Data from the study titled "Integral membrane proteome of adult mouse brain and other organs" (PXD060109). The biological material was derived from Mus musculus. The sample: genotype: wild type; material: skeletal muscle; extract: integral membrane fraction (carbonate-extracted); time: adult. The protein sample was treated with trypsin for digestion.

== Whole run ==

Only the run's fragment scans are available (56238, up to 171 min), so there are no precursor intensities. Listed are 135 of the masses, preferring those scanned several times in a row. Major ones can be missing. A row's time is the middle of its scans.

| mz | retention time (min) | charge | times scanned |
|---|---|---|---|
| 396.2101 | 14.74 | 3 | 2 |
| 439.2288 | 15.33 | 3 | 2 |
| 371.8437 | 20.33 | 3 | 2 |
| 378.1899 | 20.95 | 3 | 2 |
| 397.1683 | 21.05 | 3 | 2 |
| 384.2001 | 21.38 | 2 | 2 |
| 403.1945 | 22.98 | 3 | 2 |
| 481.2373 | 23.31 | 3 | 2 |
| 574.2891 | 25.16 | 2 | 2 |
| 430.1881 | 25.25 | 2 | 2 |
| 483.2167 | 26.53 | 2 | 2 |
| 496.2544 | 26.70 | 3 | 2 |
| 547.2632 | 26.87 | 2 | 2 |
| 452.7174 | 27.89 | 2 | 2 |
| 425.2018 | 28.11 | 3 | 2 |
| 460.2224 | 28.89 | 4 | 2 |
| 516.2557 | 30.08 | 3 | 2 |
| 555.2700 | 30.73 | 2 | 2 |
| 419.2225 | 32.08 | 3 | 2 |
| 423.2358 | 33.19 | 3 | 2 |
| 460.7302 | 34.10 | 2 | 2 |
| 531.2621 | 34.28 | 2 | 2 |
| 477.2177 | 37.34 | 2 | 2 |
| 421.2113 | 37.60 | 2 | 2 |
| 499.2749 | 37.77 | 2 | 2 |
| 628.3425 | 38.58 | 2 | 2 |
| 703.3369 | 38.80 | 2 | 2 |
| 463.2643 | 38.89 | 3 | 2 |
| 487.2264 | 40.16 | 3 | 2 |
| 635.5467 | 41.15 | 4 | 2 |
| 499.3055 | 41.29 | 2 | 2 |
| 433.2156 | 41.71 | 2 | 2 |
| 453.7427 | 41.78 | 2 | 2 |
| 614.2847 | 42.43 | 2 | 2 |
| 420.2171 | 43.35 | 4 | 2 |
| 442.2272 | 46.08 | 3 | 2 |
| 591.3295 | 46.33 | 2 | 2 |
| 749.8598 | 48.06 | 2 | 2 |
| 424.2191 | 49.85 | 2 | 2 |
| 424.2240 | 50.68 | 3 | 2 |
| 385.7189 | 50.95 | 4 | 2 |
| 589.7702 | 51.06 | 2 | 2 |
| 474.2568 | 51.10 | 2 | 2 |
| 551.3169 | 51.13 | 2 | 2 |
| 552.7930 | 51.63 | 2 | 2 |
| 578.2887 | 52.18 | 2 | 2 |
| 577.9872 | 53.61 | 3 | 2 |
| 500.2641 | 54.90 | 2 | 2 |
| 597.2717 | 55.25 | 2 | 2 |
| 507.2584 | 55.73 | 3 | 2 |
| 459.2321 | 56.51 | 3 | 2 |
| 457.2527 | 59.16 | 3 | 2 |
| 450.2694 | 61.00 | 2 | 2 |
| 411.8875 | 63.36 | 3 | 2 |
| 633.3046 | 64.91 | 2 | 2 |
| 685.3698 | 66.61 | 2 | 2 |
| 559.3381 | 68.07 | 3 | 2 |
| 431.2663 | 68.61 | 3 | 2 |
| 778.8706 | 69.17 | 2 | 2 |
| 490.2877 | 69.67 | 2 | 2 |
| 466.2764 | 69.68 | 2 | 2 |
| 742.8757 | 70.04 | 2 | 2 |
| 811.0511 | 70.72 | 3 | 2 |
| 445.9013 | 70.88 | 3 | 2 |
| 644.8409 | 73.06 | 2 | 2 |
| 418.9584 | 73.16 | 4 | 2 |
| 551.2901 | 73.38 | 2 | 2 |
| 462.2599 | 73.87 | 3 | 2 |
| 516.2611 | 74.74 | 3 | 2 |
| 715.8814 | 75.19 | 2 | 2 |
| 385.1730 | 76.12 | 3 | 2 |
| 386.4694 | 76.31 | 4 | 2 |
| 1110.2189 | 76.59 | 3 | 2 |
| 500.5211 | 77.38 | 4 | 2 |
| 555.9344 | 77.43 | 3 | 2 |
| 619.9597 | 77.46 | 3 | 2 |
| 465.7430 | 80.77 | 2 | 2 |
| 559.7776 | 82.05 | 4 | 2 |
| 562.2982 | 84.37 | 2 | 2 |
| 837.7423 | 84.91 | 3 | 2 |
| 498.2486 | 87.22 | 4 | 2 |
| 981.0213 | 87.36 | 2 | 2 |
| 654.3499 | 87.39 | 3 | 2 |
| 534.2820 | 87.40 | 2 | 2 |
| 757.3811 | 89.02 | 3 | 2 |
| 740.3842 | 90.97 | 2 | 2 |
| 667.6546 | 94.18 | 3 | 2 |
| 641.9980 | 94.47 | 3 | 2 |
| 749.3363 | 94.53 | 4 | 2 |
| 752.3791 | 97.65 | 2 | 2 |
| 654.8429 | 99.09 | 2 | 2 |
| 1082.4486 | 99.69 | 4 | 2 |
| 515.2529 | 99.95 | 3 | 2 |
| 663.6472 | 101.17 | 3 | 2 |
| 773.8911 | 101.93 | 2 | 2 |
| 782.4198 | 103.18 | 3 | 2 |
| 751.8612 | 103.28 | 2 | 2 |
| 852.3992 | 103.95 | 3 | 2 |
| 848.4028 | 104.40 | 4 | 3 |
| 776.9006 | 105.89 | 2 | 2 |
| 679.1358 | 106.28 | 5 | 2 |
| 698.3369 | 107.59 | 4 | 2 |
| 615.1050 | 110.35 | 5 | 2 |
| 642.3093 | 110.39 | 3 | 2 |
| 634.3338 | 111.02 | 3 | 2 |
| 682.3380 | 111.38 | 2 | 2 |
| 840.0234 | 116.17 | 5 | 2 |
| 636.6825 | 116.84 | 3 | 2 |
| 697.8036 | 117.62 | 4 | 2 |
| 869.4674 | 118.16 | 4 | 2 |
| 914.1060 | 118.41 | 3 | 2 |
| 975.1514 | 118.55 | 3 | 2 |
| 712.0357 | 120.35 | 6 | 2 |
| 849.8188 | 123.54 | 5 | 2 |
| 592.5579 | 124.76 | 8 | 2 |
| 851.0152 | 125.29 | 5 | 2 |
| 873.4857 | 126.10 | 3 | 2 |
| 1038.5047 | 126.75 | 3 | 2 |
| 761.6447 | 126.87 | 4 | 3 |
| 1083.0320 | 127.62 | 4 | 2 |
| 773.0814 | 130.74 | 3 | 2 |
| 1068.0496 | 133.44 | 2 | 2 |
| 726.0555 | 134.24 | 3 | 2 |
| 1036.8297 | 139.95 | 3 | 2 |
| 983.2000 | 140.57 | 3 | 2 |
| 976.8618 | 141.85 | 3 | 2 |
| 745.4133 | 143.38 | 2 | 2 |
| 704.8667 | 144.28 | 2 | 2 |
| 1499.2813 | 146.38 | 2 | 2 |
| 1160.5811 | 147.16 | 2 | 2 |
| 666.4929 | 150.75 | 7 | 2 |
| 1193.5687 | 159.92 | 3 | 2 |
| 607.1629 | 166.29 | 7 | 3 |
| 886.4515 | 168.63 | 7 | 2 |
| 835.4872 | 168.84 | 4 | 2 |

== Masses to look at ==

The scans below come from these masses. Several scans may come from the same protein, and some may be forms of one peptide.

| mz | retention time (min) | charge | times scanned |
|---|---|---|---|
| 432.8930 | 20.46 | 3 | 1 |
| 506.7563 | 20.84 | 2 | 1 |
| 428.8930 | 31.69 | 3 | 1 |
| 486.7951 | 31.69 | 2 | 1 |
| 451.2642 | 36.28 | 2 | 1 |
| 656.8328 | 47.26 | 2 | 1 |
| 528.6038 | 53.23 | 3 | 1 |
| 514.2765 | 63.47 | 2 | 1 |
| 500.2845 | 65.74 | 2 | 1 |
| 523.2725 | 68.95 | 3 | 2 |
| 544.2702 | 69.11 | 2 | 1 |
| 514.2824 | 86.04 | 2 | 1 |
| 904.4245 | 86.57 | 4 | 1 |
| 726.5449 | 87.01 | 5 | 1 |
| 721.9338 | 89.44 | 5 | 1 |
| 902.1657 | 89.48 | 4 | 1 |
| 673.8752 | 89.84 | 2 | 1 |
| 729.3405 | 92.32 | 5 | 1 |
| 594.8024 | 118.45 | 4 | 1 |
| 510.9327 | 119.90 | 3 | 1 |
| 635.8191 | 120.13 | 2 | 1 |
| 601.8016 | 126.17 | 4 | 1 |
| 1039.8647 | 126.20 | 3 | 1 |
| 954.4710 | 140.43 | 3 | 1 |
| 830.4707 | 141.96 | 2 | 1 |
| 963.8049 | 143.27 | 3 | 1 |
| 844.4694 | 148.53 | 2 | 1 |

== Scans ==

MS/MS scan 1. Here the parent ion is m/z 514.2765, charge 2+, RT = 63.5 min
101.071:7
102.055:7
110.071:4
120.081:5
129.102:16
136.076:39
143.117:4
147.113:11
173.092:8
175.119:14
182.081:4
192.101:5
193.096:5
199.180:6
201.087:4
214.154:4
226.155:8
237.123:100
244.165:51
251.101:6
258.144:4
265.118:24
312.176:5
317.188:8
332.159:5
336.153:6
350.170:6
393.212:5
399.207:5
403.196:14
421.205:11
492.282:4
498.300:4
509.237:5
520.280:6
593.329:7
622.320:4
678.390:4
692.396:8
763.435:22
Fragment ions: 147.113 -> y1, 244.165 -> y2, 593.329 -> y5, 692.396 -> y6, 763.435 -> y7, 265.118 -> b2, 336.153 -> b3, 129.102 -> y1-H2O, 226.155 -> y2-H2O, 237.123 -> a2, 251.101 -> int. SY, 258.144 -> int. AVS, 332.159 -> int. VSY-H2O, 350.170 -> int. VSY, 421.205 -> int. YAVS, 136.076 -> imm. Y
First choice: TYAVSYVPK, confident, 99%
From: Filamin-C (Flnc, Q8VHX6)

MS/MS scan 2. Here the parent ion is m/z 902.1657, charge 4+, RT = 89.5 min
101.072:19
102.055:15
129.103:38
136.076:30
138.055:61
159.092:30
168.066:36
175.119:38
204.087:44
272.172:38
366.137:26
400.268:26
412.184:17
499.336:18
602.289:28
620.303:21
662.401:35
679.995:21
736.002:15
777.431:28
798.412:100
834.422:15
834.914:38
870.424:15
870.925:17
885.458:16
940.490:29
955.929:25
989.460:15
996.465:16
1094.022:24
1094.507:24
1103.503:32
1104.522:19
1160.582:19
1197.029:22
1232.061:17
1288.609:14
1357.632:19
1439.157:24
Fragment ions: 175.119 -> y1, 272.172 -> y2, 400.268 -> y3, 499.336 -> y4, 662.401 -> y5, 777.431 -> y6, 940.490 -> y7, 1160.582 -> y9, 834.422 -> y13++, 620.303 -> b5, 602.289 -> b5-H2O, 102.055 -> a1, 412.184 -> int. PNAE, 101.072 -> imm. Q, 136.076 -> imm. Y, 159.092 -> imm. W
First choice: EAQKYPNAELAWC(+47.98)QEEHKNQGYYDYVKPR, unlikely, 30%
From: 2-oxoglutarate dehydrogenase complex component E1 (Ogdh, Q60597), if the peptide is right

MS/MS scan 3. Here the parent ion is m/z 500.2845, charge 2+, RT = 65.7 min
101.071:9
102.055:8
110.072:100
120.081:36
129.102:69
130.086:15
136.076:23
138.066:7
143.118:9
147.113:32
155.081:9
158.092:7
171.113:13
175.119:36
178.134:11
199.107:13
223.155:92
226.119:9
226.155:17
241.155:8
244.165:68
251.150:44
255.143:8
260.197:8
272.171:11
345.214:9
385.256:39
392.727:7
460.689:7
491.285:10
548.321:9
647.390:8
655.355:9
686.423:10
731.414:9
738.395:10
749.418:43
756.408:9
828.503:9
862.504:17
Fragment ions: 147.113 -> y1, 244.165 -> y2, 345.214 -> y3, 749.418 -> y7, 862.504 -> y8, 251.150 -> b2, 655.355 -> b6, 756.408 -> b7, 129.102 -> y1-H2O, 130.086 -> y1-NH3, 226.155 -> y2-H2O, 731.414 -> y7-H2O, 738.395 -> b7-H2O, 223.155 -> a2, 143.118 -> int. IG-CO, 171.113 -> int. IG, 199.107 -> int. TP, 110.072 -> imm. H, 120.081 -> imm. F
First choice: HIGISFTPK, confident, 99%
From: Filamin-C (Flnc, Q8VHX6)

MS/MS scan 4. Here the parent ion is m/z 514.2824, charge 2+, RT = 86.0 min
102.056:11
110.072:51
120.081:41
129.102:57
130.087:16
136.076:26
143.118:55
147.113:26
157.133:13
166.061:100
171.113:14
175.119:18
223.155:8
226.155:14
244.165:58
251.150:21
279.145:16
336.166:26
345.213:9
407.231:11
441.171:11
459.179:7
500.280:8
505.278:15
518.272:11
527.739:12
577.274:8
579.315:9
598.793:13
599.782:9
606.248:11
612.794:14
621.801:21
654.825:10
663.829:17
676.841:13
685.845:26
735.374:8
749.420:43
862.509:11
Against scan 3, this peptide measures about 28.00 Da heavier. Shared peaks include scan 3's y1, y2, y3, y7 and y8. Moved by the same mass: scan 3's b2 to 279.145.
Fragment ions: 147.113 -> y1, 244.165 -> y2, 345.213 -> y3, 579.315 -> y5, 749.420 -> y7, 862.509 -> y8, 166.061 -> b1, 279.145 -> b2, 336.166 -> b3, 129.102 -> y1-H2O, 130.087 -> y1-NH3, 226.155 -> y2-H2O, 518.272 -> b5-H2O, 251.150 -> a2, 505.278 -> precursor-H2O++, 143.118 -> int. IG-CO, 171.113 -> int. IG, 110.072 -> imm. H, 120.081 -> imm. F
First choice: (+27.99)-HIGISFTPK, probable, 90%
From: Filamin-C (Flnc, Q8VHX6)

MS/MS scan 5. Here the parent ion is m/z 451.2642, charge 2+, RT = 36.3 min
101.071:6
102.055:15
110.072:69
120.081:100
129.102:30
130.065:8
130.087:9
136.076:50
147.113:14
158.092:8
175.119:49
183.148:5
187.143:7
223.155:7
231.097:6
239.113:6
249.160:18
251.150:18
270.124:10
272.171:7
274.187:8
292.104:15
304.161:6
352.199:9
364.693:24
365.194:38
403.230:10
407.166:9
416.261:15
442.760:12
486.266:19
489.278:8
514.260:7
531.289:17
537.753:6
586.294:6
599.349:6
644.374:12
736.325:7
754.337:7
Fragment ions: 175.119 -> y1, 416.261 -> y3, 531.289 -> y4, 486.266 -> b4, 599.349 -> b5, 158.092 -> y1-NH3, 514.260 -> y4-NH3, 101.071 -> imm. Q
First choice: RLTDLQR, likely, 65%
From: Filamin-C (Flnc, Q8VHX6), if the peptide is right

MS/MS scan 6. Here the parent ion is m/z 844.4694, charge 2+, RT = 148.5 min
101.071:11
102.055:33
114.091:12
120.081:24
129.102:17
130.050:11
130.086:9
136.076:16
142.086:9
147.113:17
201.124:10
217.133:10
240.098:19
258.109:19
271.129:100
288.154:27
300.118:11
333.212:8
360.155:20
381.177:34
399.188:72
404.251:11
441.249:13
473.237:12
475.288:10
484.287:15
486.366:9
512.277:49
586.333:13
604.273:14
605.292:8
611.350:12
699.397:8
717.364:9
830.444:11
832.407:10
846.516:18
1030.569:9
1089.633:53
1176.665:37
Fragment ions: 147.113 -> y1, 486.366 -> y4, 1089.633 -> y9, 1176.665 -> y10, 142.086 -> b1, 271.129 -> b2, 399.188 -> b3, 129.102 -> y1-H2O, 130.086 -> y1-NH3, 381.177 -> b3-H2O, 114.091 -> a1, 201.124 -> int. LS, 240.098 -> int. EQ-H2O, 258.109 -> int. EQ, 360.155 -> int. PFD, 473.237 -> int. PFDL, 604.273 -> int. PFPFD, 717.364 -> int. PFPFDL, 101.071 -> imm. Q, 102.055 -> imm. E, 120.081 -> imm. F
First choice: (+27.99)-IEQLSPFPFDLLLK, probable, 85%
From: 2-oxoglutarate dehydrogenase complex component E1 (Ogdh, Q60597)

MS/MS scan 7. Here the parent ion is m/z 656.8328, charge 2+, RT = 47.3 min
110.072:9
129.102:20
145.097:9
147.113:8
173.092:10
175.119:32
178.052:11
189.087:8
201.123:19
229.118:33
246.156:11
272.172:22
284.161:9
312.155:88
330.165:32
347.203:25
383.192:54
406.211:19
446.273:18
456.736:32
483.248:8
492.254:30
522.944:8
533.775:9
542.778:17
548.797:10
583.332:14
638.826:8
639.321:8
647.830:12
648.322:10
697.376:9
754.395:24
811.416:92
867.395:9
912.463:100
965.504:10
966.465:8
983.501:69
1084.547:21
Fragment ions: 175.119 -> y1, 246.156 -> y2, 347.203 -> y3, 446.273 -> y4, 583.332 -> y5, 697.376 -> y6, 754.395 -> y7, 811.416 -> y8, 406.211 -> y8++, 912.463 -> y9, 456.736 -> y9++, 983.501 -> y10, 492.254 -> y10++, 1084.547 -> y11, 542.778 -> y11++, 229.118 -> b2, 330.165 -> b3, 867.395 -> b9, 966.465 -> b10, 483.248 -> y10-H2O++, 533.775 -> y11-H2O++, 312.155 -> b3-H2O, 383.192 -> b4-H2O, 201.123 -> a2, 647.830 -> precursor-H2O++, 648.322 -> precursor-NH3++, 145.097 -> int. TA-CO, 173.092 -> int. TA, 110.072 -> imm. H
First choice: (+27.99)-SLTATGGNHVTAR, likely, 80%; or S(+27.99)LTATGGNHVTAR, unlikely, 5%
Too few site-determining ions to place the modification firmly.
From: Filamin-C (Flnc, Q8VHX6)

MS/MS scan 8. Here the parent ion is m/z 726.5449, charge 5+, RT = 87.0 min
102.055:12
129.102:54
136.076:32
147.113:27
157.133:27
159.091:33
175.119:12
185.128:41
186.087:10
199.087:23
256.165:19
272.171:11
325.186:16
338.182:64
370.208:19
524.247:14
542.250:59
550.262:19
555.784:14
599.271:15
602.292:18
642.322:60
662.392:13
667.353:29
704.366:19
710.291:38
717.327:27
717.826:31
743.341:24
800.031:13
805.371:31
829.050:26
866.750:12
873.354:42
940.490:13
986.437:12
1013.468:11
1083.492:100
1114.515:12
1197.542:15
Fragment ions: 175.119 -> y1, 272.171 -> y2, 662.392 -> y5, 940.490 -> y7, 1114.515 -> y17++, 743.341 -> y17+++, 805.371 -> y18+++, 829.050 -> y19+++, 866.750 -> y20+++, 602.292 -> b5-H2O, 1013.468 -> b9-H2O, 102.055 -> a1, 524.247 -> int. EEHK, 136.076 -> imm. Y, 159.091 -> imm. W
First choice: EAQKYPNAELAWC(+71.04)QEEHKNQGYYDYVKPR, unlikely, 35%
From: 2-oxoglutarate dehydrogenase complex component E1 (Ogdh, Q60597), if the peptide is right

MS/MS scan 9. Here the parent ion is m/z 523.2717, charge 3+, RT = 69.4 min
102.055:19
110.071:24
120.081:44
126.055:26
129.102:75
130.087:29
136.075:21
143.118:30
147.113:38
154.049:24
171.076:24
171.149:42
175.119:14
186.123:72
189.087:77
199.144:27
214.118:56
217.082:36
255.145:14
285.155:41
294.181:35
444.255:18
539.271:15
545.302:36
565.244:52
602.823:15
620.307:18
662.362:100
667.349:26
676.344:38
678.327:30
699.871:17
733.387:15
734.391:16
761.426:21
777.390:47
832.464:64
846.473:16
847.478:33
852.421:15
Fragment ions: 175.119 -> y1, 444.255 -> y4, 545.302 -> y5, 676.344 -> y6, 777.390 -> y7, 565.244 -> b5, 678.327 -> b6, 255.145 -> y2-NH3, 214.118 -> y4-NH3++, 110.071 -> imm. H
First choice: HQGQNLLTMTTAPR, confident, 99%
From: Amine oxidase [copper-containing] 3 (Aoc3, O70423)

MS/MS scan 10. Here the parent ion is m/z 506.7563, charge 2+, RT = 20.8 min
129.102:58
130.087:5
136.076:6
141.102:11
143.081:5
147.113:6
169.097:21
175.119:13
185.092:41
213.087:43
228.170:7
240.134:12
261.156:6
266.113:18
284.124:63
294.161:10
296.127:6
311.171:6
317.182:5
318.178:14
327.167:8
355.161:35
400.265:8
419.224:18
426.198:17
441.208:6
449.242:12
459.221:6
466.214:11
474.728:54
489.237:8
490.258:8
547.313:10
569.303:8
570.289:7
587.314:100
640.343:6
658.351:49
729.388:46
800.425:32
Fragment ions: 147.113 -> y1, 261.156 -> y2, 318.178 -> y3, 419.224 -> y4, 490.258 -> y5, 587.314 -> y6, 294.161 -> y6++, 658.351 -> y7, 729.388 -> y8, 800.425 -> y9, 449.242 -> y10++, 213.087 -> b2, 284.124 -> b3, 355.161 -> b4, 426.198 -> b5, 129.102 -> y1-H2O, 130.087 -> y1-NH3, 569.303 -> y6-H2O, 570.289 -> y6-NH3, 640.343 -> y7-H2O, 266.113 -> b3-H2O, 185.092 -> a2, 327.167 -> a4, 141.102 -> int. PA-CO, 143.081 -> int. AA, 169.097 -> int. PA, 240.134 -> int. PAA, 311.171 -> int. PAAA, 441.208 -> int. PATGN
First choice: DPAAAPATGNK, confident, 99%
From: 2-oxoglutarate dehydrogenase complex component E1 (Ogdh, Q60597)

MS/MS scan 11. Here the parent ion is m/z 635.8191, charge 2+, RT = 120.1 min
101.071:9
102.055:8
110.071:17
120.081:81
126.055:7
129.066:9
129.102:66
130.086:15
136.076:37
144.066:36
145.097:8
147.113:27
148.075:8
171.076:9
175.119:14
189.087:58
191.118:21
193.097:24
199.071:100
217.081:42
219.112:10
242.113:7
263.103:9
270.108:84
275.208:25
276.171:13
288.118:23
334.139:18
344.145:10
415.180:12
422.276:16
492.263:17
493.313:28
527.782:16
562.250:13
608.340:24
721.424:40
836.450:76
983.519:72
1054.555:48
Fragment ions: 147.113 -> y1, 275.208 -> y2, 422.276 -> y3, 493.313 -> y4, 608.340 -> y5, 721.424 -> y6, 836.450 -> y7, 983.519 -> y8, 492.263 -> y8++, 1054.555 -> y9, 527.782 -> y9++, 217.081 -> b2, 288.118 -> b3, 129.102 -> y1-H2O, 130.086 -> y1-NH3, 199.071 -> b2-H2O, 270.108 -> b3-H2O, 189.087 -> a2, 191.118 -> int. AF-CO, 219.112 -> int. AF, 263.103 -> int. FD, 276.171 -> int. FK, 334.139 -> int. AFD, 344.145 -> int. DLD, 415.180 -> int. DLDA, 120.081 -> imm. F
First choice: DTAFDLDAFKK, confident, 99%
From: 2-oxoglutarate dehydrogenase complex component E1 (Ogdh, Q60597)

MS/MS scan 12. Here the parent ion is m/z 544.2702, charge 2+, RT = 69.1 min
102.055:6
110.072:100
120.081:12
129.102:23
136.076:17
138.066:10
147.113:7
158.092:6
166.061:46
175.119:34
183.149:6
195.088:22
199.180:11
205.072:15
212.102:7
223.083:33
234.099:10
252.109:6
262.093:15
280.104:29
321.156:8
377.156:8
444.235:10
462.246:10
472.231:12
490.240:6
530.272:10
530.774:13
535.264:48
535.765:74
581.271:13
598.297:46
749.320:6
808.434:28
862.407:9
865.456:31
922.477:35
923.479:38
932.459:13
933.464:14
Fragment ions: 175.119 -> y1, 598.297 -> y4, 808.434 -> y6, 865.456 -> y7, 922.477 -> y8, 166.061 -> b1, 223.083 -> b2, 280.104 -> b3, 377.156 -> b4, 490.240 -> b5, 158.092 -> y1-NH3, 321.156 -> y2-NH3, 581.271 -> y4-NH3, 205.072 -> b2-H2O, 262.093 -> b3-H2O, 472.231 -> b5-H2O, 138.066 -> a1, 195.088 -> a2, 252.109 -> a3, 462.246 -> a5, 535.264 -> precursor-H2O++, 212.102 -> int. GGP, 110.072 -> imm. H, 136.076 -> imm. Y, 923.479 -> y8 isotope
First choice: (+27.99)-HGGPLPYYR, probable, 90%
From: Amine oxidase [copper-containing] 3 (Aoc3, O70423) (or a close relative)

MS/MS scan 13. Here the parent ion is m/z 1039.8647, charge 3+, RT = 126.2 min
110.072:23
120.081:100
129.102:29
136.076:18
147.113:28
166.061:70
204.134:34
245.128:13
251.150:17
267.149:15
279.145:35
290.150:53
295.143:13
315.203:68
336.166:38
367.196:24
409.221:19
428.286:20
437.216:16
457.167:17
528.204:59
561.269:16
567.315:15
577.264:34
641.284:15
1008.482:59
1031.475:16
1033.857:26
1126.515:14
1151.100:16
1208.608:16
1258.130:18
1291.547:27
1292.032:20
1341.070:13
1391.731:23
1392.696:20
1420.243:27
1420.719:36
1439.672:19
Fragment ions: 147.113 -> y1, 315.203 -> y3, 428.286 -> y4, 1151.100 -> y21++, 1208.608 -> y22++, 1258.130 -> y23++, 1391.731 -> y26++, 1420.243 -> y27++, 166.061 -> b1, 279.145 -> b2, 336.166 -> b3, 409.221 -> b8++, 129.102 -> y1-H2O, 251.150 -> a2, 1033.857 -> precursor-H2O+++, 110.072 -> imm. H, 120.081 -> imm. F
First choice: (+27.99)-HLGPGLVDAAQARPSDNC(+57.02)VFSVELQLPAK, unlikely, 35%
From: Amine oxidase [copper-containing] 3 (Aoc3, O70423) (or a close relative), if the peptide is right

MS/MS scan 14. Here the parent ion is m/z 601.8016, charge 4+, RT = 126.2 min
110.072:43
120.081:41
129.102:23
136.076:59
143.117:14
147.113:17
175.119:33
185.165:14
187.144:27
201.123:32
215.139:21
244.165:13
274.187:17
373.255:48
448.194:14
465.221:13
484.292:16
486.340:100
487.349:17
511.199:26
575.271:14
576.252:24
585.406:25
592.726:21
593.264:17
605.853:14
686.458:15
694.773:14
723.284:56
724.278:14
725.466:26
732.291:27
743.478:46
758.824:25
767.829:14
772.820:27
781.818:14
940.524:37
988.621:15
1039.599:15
Fragment ions: 175.119 -> y1, 274.187 -> y2, 373.255 -> y3, 486.340 -> y4, 585.406 -> y5, 686.458 -> y6, 743.478 -> y7, 732.291 -> b12++, 725.466 -> y7-H2O, 511.199 -> b8-H2O++, 592.726 -> b9-H2O++, 694.773 -> b11-H2O++, 723.284 -> b12-H2O++, 772.820 -> b13-H2O++, 201.123 -> int. TV, 448.194 -> int. HYF, 110.072 -> imm. H, 120.081 -> imm. F, 136.076 -> imm. Y
First choice: (+27.99)-HHSDFYSHYFGGVVGTVLVVR, unlikely, 25%; or HHS(+27.99)DFYSHYFGGVVGTVLVVR, unlikely, 5%; or HHSDFYS(+27.99)HYFGGVVGTVLVVR, unlikely, 5%
Too few site-determining ions to place the modification firmly.
From: Amine oxidase [copper-containing] 3 (Aoc3, O70423), if the peptide is right

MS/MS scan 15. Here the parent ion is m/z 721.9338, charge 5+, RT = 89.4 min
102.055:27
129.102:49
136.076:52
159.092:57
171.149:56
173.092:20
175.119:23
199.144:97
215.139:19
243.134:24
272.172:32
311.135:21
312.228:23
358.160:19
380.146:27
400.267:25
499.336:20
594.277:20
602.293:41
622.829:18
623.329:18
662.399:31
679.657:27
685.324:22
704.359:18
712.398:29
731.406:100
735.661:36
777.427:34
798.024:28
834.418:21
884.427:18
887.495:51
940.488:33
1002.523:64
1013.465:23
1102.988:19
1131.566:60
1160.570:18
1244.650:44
Fragment ions: 175.119 -> y1, 272.172 -> y2, 400.267 -> y3, 499.336 -> y4, 662.399 -> y5, 777.427 -> y6, 940.488 -> y7, 1160.570 -> y9, 834.418 -> y13++, 685.324 -> y16+++, 1102.988 -> y17++, 735.661 -> y17+++, 311.135 -> b3-H2O, 602.293 -> b5-H2O, 884.427 -> b8-H2O, 1013.465 -> b9-H2O, 102.055 -> a1, 173.092 -> a2, 215.139 -> int. EL-CO, 243.134 -> int. EL, 136.076 -> imm. Y, 159.092 -> imm. W
First choice: EAQKYPNAELAWC(+47.98)QEEHKNQGYYDYVKPR, unlikely, 35%
From: 2-oxoglutarate dehydrogenase complex component E1 (Ogdh, Q60597), if the peptide is right

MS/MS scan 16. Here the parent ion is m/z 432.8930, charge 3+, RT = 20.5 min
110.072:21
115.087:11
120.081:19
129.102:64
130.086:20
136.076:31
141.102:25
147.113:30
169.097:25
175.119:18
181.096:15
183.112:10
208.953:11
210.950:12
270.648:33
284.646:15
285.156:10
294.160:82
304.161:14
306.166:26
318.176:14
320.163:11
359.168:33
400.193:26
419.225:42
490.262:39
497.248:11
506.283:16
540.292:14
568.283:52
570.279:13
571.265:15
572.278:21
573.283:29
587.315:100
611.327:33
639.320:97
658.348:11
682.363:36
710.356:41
Relative to scan 10, the neutral mass is about 284.16 Da heavier. The peaks in common include that scan's y1, y3, y4, y5, y6, y6++ and y7. Moved by the same mass: scan 10's b2 to 497.248 (b5 here), b3 to 568.283 (b6 here), b4 to 639.320 (b7 here), b5 to 710.356 (b8 here).
Fragment ions: 147.113 -> y1, 318.176 -> y3, 419.225 -> y4, 490.262 -> y5, 587.315 -> y6, 294.160 -> y6++, 658.348 -> y7, 400.193 -> b4, 497.248 -> b5, 568.283 -> b6, 284.646 -> b6++, 639.320 -> b7, 320.163 -> b7++, 710.356 -> b8, 129.102 -> y1-H2O, 130.086 -> y1-NH3, 285.156 -> y6-H2O++, 540.292 -> a6, 611.327 -> a7, 682.363 -> a8, 141.102 -> int. PA-CO, 169.097 -> int. PA
First choice: AGRDPAAAPATGNK, confident, 99%
From: 2-oxoglutarate dehydrogenase complex component E1 (Ogdh, Q60597)

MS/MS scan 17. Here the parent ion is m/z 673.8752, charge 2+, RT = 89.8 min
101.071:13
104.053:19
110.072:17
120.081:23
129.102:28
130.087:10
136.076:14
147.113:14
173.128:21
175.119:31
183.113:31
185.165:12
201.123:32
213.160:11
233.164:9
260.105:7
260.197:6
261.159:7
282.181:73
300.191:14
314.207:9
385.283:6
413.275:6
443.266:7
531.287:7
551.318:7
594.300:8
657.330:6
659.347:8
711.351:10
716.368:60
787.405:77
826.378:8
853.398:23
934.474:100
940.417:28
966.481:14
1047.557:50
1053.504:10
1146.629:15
Fragment ions: 175.119 -> y1, 531.287 -> y4, 659.347 -> y5, 716.368 -> y6, 787.405 -> y7, 934.474 -> y8, 1047.557 -> y9, 1146.629 -> y10, 201.123 -> b2, 300.191 -> b3, 413.275 -> b4, 183.113 -> b2-H2O, 282.181 -> b3-H2O, 173.128 -> a2, 385.283 -> a4, 185.165 -> int. VL-CO, 213.160 -> int. VL, 233.164 -> int. LF-CO, 261.159 -> int. LF, 314.207 -> int. TVL, 101.071 -> imm. Q, 120.081 -> imm. F
First choice: VTVLFAGQNIER, confident, 99%
From: Filamin-C (Flnc, Q8VHX6)
Probably mixed in: GAMITHQNIINDC(+57.02)SGFIK [z=3] - 147.113 -> y1, 260.105 -> b3, 260.197 -> y2, 551.318 -> y5, 711.351 -> y6, 826.378 -> y7, 853.398 -> b8, 940.417 -> y8, 966.481 -> b9, 1053.504 -> y9

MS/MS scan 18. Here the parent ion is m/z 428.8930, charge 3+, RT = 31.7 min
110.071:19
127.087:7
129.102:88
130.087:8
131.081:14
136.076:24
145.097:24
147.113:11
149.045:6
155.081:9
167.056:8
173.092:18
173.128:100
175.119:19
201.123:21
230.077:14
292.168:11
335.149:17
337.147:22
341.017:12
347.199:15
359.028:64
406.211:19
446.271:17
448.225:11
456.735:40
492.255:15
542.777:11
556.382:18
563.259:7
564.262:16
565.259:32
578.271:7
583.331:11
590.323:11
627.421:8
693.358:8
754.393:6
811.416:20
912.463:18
Fragment ions: 175.119 -> y1, 347.199 -> y3, 446.271 -> y4, 583.331 -> y5, 292.168 -> y5++, 754.393 -> y7, 811.416 -> y8, 406.211 -> y8++, 912.463 -> y9, 456.735 -> y9++, 492.255 -> y10++, 542.777 -> y11++, 201.123 -> b2, 448.225 -> y9-NH3++, 173.128 -> a2, 145.097 -> int. TA-CO, 155.081 -> int. TA-H2O, 173.092 -> int. TA, 110.071 -> imm. H
First choice: SLTATGGNHVTAR, confident, 99%
From: Filamin-C (Flnc, Q8VHX6)

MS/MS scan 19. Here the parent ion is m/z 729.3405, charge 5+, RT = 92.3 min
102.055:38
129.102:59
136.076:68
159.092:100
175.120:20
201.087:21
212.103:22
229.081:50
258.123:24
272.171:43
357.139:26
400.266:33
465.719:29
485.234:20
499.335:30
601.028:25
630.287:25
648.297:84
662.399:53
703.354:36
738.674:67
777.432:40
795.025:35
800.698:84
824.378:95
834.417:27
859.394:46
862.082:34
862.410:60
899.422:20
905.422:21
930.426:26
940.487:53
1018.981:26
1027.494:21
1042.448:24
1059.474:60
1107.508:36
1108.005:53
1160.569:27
Fragment ions: 175.120 -> y1, 272.171 -> y2, 400.266 -> y3, 499.335 -> y4, 662.399 -> y5, 777.432 -> y6, 940.487 -> y7, 1160.569 -> y9, 834.417 -> y13++, 1027.494 -> y16++, 1107.508 -> y17++, 738.674 -> y17+++, 800.698 -> y18+++, 824.378 -> y19+++, 862.082 -> y20+++, 229.081 -> b2, 357.139 -> b3, 485.234 -> b4, 648.297 -> b5, 859.394 -> b7, 930.426 -> b8, 465.719 -> b8++, 1059.474 -> b9, 1018.981 -> y16-NH3++, 630.287 -> b5-H2O, 1042.448 -> b9-NH3, 201.087 -> a2, 212.103 -> int. PN, 258.123 -> int. AW, 102.055 -> imm. E, 136.076 -> imm. Y, 159.092 -> imm. W, 862.410 -> y20+++ isotope, 1108.005 -> y17++ isotope
First choice: (+27.99)-EAQKYPNAELAWC(+57.02)QEEHKNQGYYDYVKPR, probable, 90%
From: 2-oxoglutarate dehydrogenase complex component E1 (Ogdh, Q60597)

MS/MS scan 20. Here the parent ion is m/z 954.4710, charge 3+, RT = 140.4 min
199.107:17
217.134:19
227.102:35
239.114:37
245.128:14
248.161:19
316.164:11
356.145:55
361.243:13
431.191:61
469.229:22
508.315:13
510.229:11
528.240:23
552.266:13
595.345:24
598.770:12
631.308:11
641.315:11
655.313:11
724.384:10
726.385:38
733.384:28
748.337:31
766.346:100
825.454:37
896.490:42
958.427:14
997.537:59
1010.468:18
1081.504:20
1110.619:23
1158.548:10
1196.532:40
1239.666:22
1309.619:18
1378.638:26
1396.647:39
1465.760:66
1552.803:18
Fragment ions: 248.161 -> y2, 361.243 -> y3, 508.315 -> y4, 595.345 -> y5, 726.385 -> y6, 825.454 -> y7, 896.490 -> y8, 997.537 -> y9, 1110.619 -> y10, 1239.666 -> y11, 1465.760 -> y13, 733.384 -> y13++, 1552.803 -> y14, 239.114 -> b2, 766.346 -> b7, 1010.468 -> b9, 1081.504 -> b10, 1196.532 -> b11, 598.770 -> b11++, 1309.619 -> b12, 655.313 -> b12++, 1396.647 -> b13, 724.384 -> y13-H2O++, 748.337 -> b7-H2O, 1378.638 -> b13-H2O, 199.107 -> int. PE-CO, 217.134 -> int. PF-CO, 227.102 -> int. PE, 245.128 -> int. PF, 316.164 -> int. PFA, 356.145 -> int. PEE, 431.191 -> int. SQSQ, 469.229 -> int. PEEL, 528.240 -> int. PSQSQ, 631.308 -> int. PFADLS, 641.315 -> int. PEELTA
First choice: THPSQSQPFADLSPEELTAVMSFLTK, confident, 99%
From: Amine oxidase [copper-containing] 3 (Aoc3, O70423)

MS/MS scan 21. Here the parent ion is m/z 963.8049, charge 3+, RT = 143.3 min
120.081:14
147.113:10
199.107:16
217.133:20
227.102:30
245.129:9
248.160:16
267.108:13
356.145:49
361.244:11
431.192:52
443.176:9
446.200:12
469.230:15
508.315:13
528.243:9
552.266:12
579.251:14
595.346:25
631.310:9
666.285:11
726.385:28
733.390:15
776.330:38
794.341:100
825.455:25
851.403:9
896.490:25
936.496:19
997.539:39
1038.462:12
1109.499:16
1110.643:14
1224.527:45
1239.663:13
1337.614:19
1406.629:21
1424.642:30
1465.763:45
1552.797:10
Against scan 20, this peptide measures about 28.00 Da heavier. Shared peaks include scan 20's y6, y7, y8, y9, y11, y13, y13++ and y14. Moved by the same mass: scan 20's b2 to 267.108, b7 to 794.341, b9 to 1038.462, b10 to 1109.499, b11 to 1224.527.
Fragment ions: 147.113 -> y1, 248.160 -> y2, 361.244 -> y3, 508.315 -> y4, 595.346 -> y5, 726.385 -> y6, 825.455 -> y7, 896.490 -> y8, 997.539 -> y9, 1239.663 -> y11, 1465.763 -> y13, 733.390 -> y13++, 1552.797 -> y14, 267.108 -> b2, 579.251 -> b5, 666.285 -> b6, 794.341 -> b7, 446.200 -> b8++, 1038.462 -> b9, 1109.499 -> b10, 1224.527 -> b11, 1337.614 -> b12, 1424.642 -> b13, 776.330 -> b7-H2O, 1406.629 -> b13-H2O, 199.107 -> int. PE-CO, 217.133 -> int. PF-CO, 227.102 -> int. PE, 245.129 -> int. PF, 356.145 -> int. PEE, 431.192 -> int. SQSQ, 443.176 -> int. SPEE, 469.230 -> int. PEEL, 528.243 -> int. PSQSQ, 631.310 -> int. PFADLS, 120.081 -> imm. F
First choice: (+27.99)-THPSQSQPFADLSPEELTAVMSFLTK, likely, 80%; or T(+27.99)HPSQSQPFADLSPEELTAVMSFLTK, unlikely, 10%
Too few site-determining ions to place the modification firmly.
From: Amine oxidase [copper-containing] 3 (Aoc3, O70423)

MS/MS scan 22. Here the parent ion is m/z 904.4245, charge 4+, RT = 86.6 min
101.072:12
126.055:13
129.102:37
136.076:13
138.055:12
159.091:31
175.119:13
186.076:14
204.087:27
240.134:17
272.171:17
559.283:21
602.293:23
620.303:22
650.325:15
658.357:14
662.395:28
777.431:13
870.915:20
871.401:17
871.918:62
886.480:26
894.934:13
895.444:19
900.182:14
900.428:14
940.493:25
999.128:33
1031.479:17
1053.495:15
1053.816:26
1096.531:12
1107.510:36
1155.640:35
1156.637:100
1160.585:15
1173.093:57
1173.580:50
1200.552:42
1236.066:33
Compared with scan 19, this peptide measures about 28.00 Da lighter. Recurring here: scan 19's y1, y2, y5, y6, y7, y9 and y17++. Moved by the same mass: that scan's b5 to 620.303, b9 to 1031.479.
Fragment ions: 175.119 -> y1, 272.171 -> y2, 662.395 -> y5, 777.431 -> y6, 940.493 -> y7, 1160.585 -> y9, 1107.510 -> y17++, 1200.552 -> y18++, 1236.066 -> y19++, 999.128 -> y24+++, 1053.495 -> y25+++, 620.303 -> b5, 1031.479 -> b9, 602.293 -> b5-H2O, 900.182 -> precursor-NH3++++, 101.072 -> imm. Q, 136.076 -> imm. Y, 159.091 -> imm. W, 900.428 -> precursor-NH3++++ isotope
First choice: EAQKYPNAELAWC(+57.02)QEEHKNQGYYDYVKPR, probable, 90%
From: 2-oxoglutarate dehydrogenase complex component E1 (Ogdh, Q60597)

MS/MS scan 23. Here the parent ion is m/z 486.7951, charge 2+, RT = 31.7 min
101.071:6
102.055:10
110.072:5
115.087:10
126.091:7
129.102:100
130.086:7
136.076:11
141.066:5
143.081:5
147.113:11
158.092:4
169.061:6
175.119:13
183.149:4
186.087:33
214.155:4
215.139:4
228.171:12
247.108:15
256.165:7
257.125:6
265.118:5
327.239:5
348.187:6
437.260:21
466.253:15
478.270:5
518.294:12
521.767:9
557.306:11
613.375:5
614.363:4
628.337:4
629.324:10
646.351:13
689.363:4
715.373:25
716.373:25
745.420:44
Fragment ions: 147.113 -> y1, 348.187 -> y3, 518.294 -> y5, 646.351 -> y6, 745.420 -> y7, 437.260 -> y8++, 228.171 -> b2, 327.239 -> b3, 129.102 -> y1-H2O, 130.086 -> y1-NH3, 628.337 -> y6-H2O, 629.324 -> y6-NH3, 101.071 -> imm. Q
First choice: VKVQGLNSK, confident, 99%
From: Filamin-C (Flnc, Q8VHX6)

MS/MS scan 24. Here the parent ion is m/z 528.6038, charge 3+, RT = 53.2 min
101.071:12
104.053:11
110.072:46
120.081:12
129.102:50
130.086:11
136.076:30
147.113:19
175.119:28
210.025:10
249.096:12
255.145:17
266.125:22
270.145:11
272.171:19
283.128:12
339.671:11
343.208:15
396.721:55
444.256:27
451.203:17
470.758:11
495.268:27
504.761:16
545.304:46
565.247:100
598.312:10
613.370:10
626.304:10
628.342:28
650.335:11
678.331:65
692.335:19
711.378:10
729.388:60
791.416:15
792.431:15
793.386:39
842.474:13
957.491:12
Relative to scan 9, the neutral mass is about 16.00 Da heavier. Shared peaks include that scan's b5, b6, y1, y4 and y5. Shifted by that mass: that scan's y6 to 692.335, y7 to 793.386.
Fragment ions: 175.119 -> y1, 272.171 -> y2, 343.208 -> y3, 444.256 -> y4, 545.304 -> y5, 692.335 -> y6, 793.386 -> y7, 266.125 -> b2, 451.203 -> b4, 565.247 -> b5, 283.128 -> b5++, 678.331 -> b6, 339.671 -> b6++, 791.416 -> b7, 255.145 -> y2-NH3, 628.342 -> y6-CH4SO, 729.388 -> y7-CH4SO, 842.474 -> y8-CH4SO, 249.096 -> b2-NH3, 650.335 -> a6, 270.145 -> int. TAP, 101.071 -> imm. Q, 104.053 -> imm. M, 110.072 -> imm. H
First choice: HQGQNLLTM(+15.99)TTAPR, confident, 99%
From: Amine oxidase [copper-containing] 3 (Aoc3, O70423)

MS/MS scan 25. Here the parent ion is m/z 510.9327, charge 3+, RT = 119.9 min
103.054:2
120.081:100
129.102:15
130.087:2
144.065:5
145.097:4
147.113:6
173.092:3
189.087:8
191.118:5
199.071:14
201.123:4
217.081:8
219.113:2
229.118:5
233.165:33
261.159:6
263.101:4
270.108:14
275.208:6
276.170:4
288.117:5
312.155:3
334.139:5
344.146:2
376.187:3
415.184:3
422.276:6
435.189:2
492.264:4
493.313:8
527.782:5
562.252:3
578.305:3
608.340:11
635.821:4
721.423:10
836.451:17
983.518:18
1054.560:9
Relative to scan 11, the neutral mass is about 260.15 Da heavier. The peaks in common include scan 11's y4, y5, y6, y7, y8, y8++, y9 and y9++.
Fragment ions: 147.113 -> y1, 275.208 -> y2, 422.276 -> y3, 493.313 -> y4, 608.340 -> y5, 721.423 -> y6, 836.451 -> y7, 983.518 -> y8, 492.264 -> y8++, 1054.560 -> y9, 527.782 -> y9++, 578.305 -> y10++, 635.821 -> y11++, 261.159 -> b2, 376.187 -> b3, 129.102 -> y1-H2O, 130.087 -> y1-NH3, 233.165 -> a2, 145.097 -> int. TA-CO, 173.092 -> int. TA, 189.087 -> int. DT-CO, 191.118 -> int. AF-CO, 199.071 -> int. DT-H2O, 201.123 -> int. LD-CO, 217.081 -> int. DT, 219.113 -> int. AF, 229.118 -> int. LD, 263.101 -> int. FD, 270.108 -> int. DTA-H2O, 276.170 -> int. FK, 288.117 -> int. DTA, 334.139 -> int. AFD, 344.146 -> int. DLD, 415.184 -> int. DLDA, 435.189 -> int. DTAF, 120.081 -> imm. F
First choice: FLDTAFDLDAFKK, confident, 99%
From: 2-oxoglutarate dehydrogenase complex component E1 (Ogdh, Q60597)

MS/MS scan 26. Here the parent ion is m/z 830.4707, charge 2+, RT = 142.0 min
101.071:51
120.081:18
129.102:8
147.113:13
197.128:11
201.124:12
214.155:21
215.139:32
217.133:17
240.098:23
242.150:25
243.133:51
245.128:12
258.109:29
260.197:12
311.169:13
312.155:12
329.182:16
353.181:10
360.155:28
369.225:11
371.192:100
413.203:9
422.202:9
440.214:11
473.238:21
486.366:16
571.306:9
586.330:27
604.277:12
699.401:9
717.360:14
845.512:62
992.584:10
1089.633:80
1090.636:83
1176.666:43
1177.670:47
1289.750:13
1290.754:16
Relative to scan 6, the neutral mass is about 28.00 Da lighter. Recurring here: that scan's y1, y4, y9 and y10. Shifted by that mass: that scan's b2 to 243.133, b3 to 371.192.
Fragment ions: 147.113 -> y1, 260.197 -> y2, 486.366 -> y4, 845.512 -> y7, 992.584 -> y8, 1089.633 -> y9, 1176.666 -> y10, 1289.750 -> y11, 243.133 -> b2, 371.192 -> b3, 571.306 -> b5, 129.102 -> y1-H2O, 353.181 -> b3-H2O, 215.139 -> a2, 201.124 -> int. LS, 214.155 -> int. QL-CO, 217.133 -> int. PF-CO, 240.098 -> int. EQ-H2O, 242.150 -> int. QL, 245.128 -> int. PF, 258.109 -> int. EQ, 311.169 -> int. QLS-H2O, 329.182 -> int. QLS, 360.155 -> int. PFD, 473.238 -> int. PFDL, 604.277 -> int. PFPFD, 717.360 -> int. PFPFDL, 101.071 -> imm. Q, 120.081 -> imm. F, 1090.636 -> y9 isotope, 1177.670 -> y10 isotope, 1290.754 -> y11 isotope
First choice: IEQLSPFPFDLLLK, confident, 99%
From: 2-oxoglutarate dehydrogenase complex component E1 (Ogdh, Q60597)

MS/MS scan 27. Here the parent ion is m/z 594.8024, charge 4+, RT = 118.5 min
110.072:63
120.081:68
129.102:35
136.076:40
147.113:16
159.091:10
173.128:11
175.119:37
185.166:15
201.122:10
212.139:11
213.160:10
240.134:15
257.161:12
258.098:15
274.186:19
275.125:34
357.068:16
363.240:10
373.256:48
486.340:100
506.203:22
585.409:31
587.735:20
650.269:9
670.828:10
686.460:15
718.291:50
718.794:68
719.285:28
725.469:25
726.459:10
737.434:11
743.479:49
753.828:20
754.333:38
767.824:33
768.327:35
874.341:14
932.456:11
Fragment ions: 175.119 -> y1, 274.186 -> y2, 373.256 -> y3, 486.340 -> y4, 585.409 -> y5, 686.460 -> y6, 743.479 -> y7, 275.125 -> b2, 874.341 -> b7, 506.203 -> b8++, 587.735 -> b9++, 718.291 -> b12++, 767.824 -> b13++, 257.161 -> y2-NH3, 725.469 -> y7-H2O, 726.459 -> y7-NH3, 363.240 -> y7-H2O++, 173.128 -> int. TV-CO, 185.166 -> int. VL-CO, 201.122 -> int. TV, 213.160 -> int. VL, 110.072 -> imm. H, 120.081 -> imm. F, 136.076 -> imm. Y, 718.794 -> b12++ isotope, 768.327 -> b13++ isotope
First choice: HHSDFYSHYFGGVVGTVLVVR, confident, 99%
From: Amine oxidase [copper-containing] 3 (Aoc3, O70423)

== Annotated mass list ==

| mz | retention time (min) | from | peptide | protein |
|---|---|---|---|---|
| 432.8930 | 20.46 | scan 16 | AGRDPAAAPATGNK | Ogdh |
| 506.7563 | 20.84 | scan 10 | DPAAAPATGNK | Ogdh |
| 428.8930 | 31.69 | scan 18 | SLTATGGNHVTAR | Flnc |
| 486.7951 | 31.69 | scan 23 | VKVQGLNSK | Flnc |
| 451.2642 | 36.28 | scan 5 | RLTDLQR (uncertain) | Flnc, if the peptide is right |
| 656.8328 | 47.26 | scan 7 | (+27.99)-SLTATGGNHVTAR (site uncertain) | Flnc |
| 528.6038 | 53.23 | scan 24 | HQGQNLLTM(+15.99)TTAPR | Aoc3 |
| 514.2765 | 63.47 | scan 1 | TYAVSYVPK | Flnc |
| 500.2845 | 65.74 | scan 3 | HIGISFTPK | Flnc |
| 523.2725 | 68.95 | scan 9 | HQGQNLLTMTTAPR | Aoc3 |
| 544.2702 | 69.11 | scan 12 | (+27.99)-HGGPLPYYR | Aoc3 (or a close relative) |
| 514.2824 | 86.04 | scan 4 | (+27.99)-HIGISFTPK | Flnc |
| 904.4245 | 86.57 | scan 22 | EAQKYPNAELAWC(+57.02)QEEHKNQGYYDYVKPR | Ogdh |
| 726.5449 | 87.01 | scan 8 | EAQKYPNAELAWC(+71.04)QEEHKNQGYYDYVKPR (only a guess) | Ogdh, if the peptide is right |
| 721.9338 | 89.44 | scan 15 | EAQKYPNAELAWC(+47.98)QEEHKNQGYYDYVKPR (only a guess) | Ogdh, if the peptide is right |
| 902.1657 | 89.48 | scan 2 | EAQKYPNAELAWC(+47.98)QEEHKNQGYYDYVKPR (only a guess) | Ogdh, if the peptide is right |
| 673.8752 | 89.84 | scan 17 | VTVLFAGQNIER | Flnc |
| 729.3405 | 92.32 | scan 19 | (+27.99)-EAQKYPNAELAWC(+57.02)QEEHKNQGYYDYVKPR | Ogdh |
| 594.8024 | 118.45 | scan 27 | HHSDFYSHYFGGVVGTVLVVR | Aoc3 |
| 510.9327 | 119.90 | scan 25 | FLDTAFDLDAFKK | Ogdh |
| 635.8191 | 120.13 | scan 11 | DTAFDLDAFKK | Ogdh |
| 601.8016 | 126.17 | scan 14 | (+27.99)-HHSDFYSHYFGGVVGTVLVVR (only a guess) | Aoc3, if the peptide is right |
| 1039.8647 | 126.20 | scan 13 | (+27.99)-HLGPGLVDAAQARPSDNC(+57.02)VFSVELQLPAK (only a guess) | Aoc3 (or a close relative), if the peptide is right |
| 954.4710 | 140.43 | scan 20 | THPSQSQPFADLSPEELTAVMSFLTK | Aoc3 |
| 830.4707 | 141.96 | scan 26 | IEQLSPFPFDLLLK | Ogdh |
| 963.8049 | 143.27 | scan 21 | (+27.99)-THPSQSQPFADLSPEELTAVMSFLTK (site uncertain) | Aoc3 |
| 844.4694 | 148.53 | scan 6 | (+27.99)-IEQLSPFPFDLLLK | Ogdh |

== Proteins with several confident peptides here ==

- Scans 1, 3, 4, 7, 17, 18 and 23: 5 peptides of Filamin-C (Flnc, Q8VHX6). These scans cover residues 336-344, 351-362, 970-978, 1280-1292 and 2001-2009 of its 2726 residues. Scan 5 may belong here too.
- Scans 6, 10, 11, 16, 19, 22, 25 and 26: 6 peptides of 2-oxoglutarate dehydrogenase complex component E1 (Ogdh, Q60597). These scans cover residues 930-972, 986-999 and 1009-1021 of its 1023 residues. Scans 2, 8 and 15 may belong here too.
- Scans 9, 12, 20, 21, 24 and 27: 4 peptides of Amine oxidase [copper-containing] 3 (Aoc3, O70423). These scans cover residues 52-77, 160-168, 203-216 and 443-463 of its 765 residues. 1 of the peptides could also come from a close relative. Scans 13 and 14 may belong here too.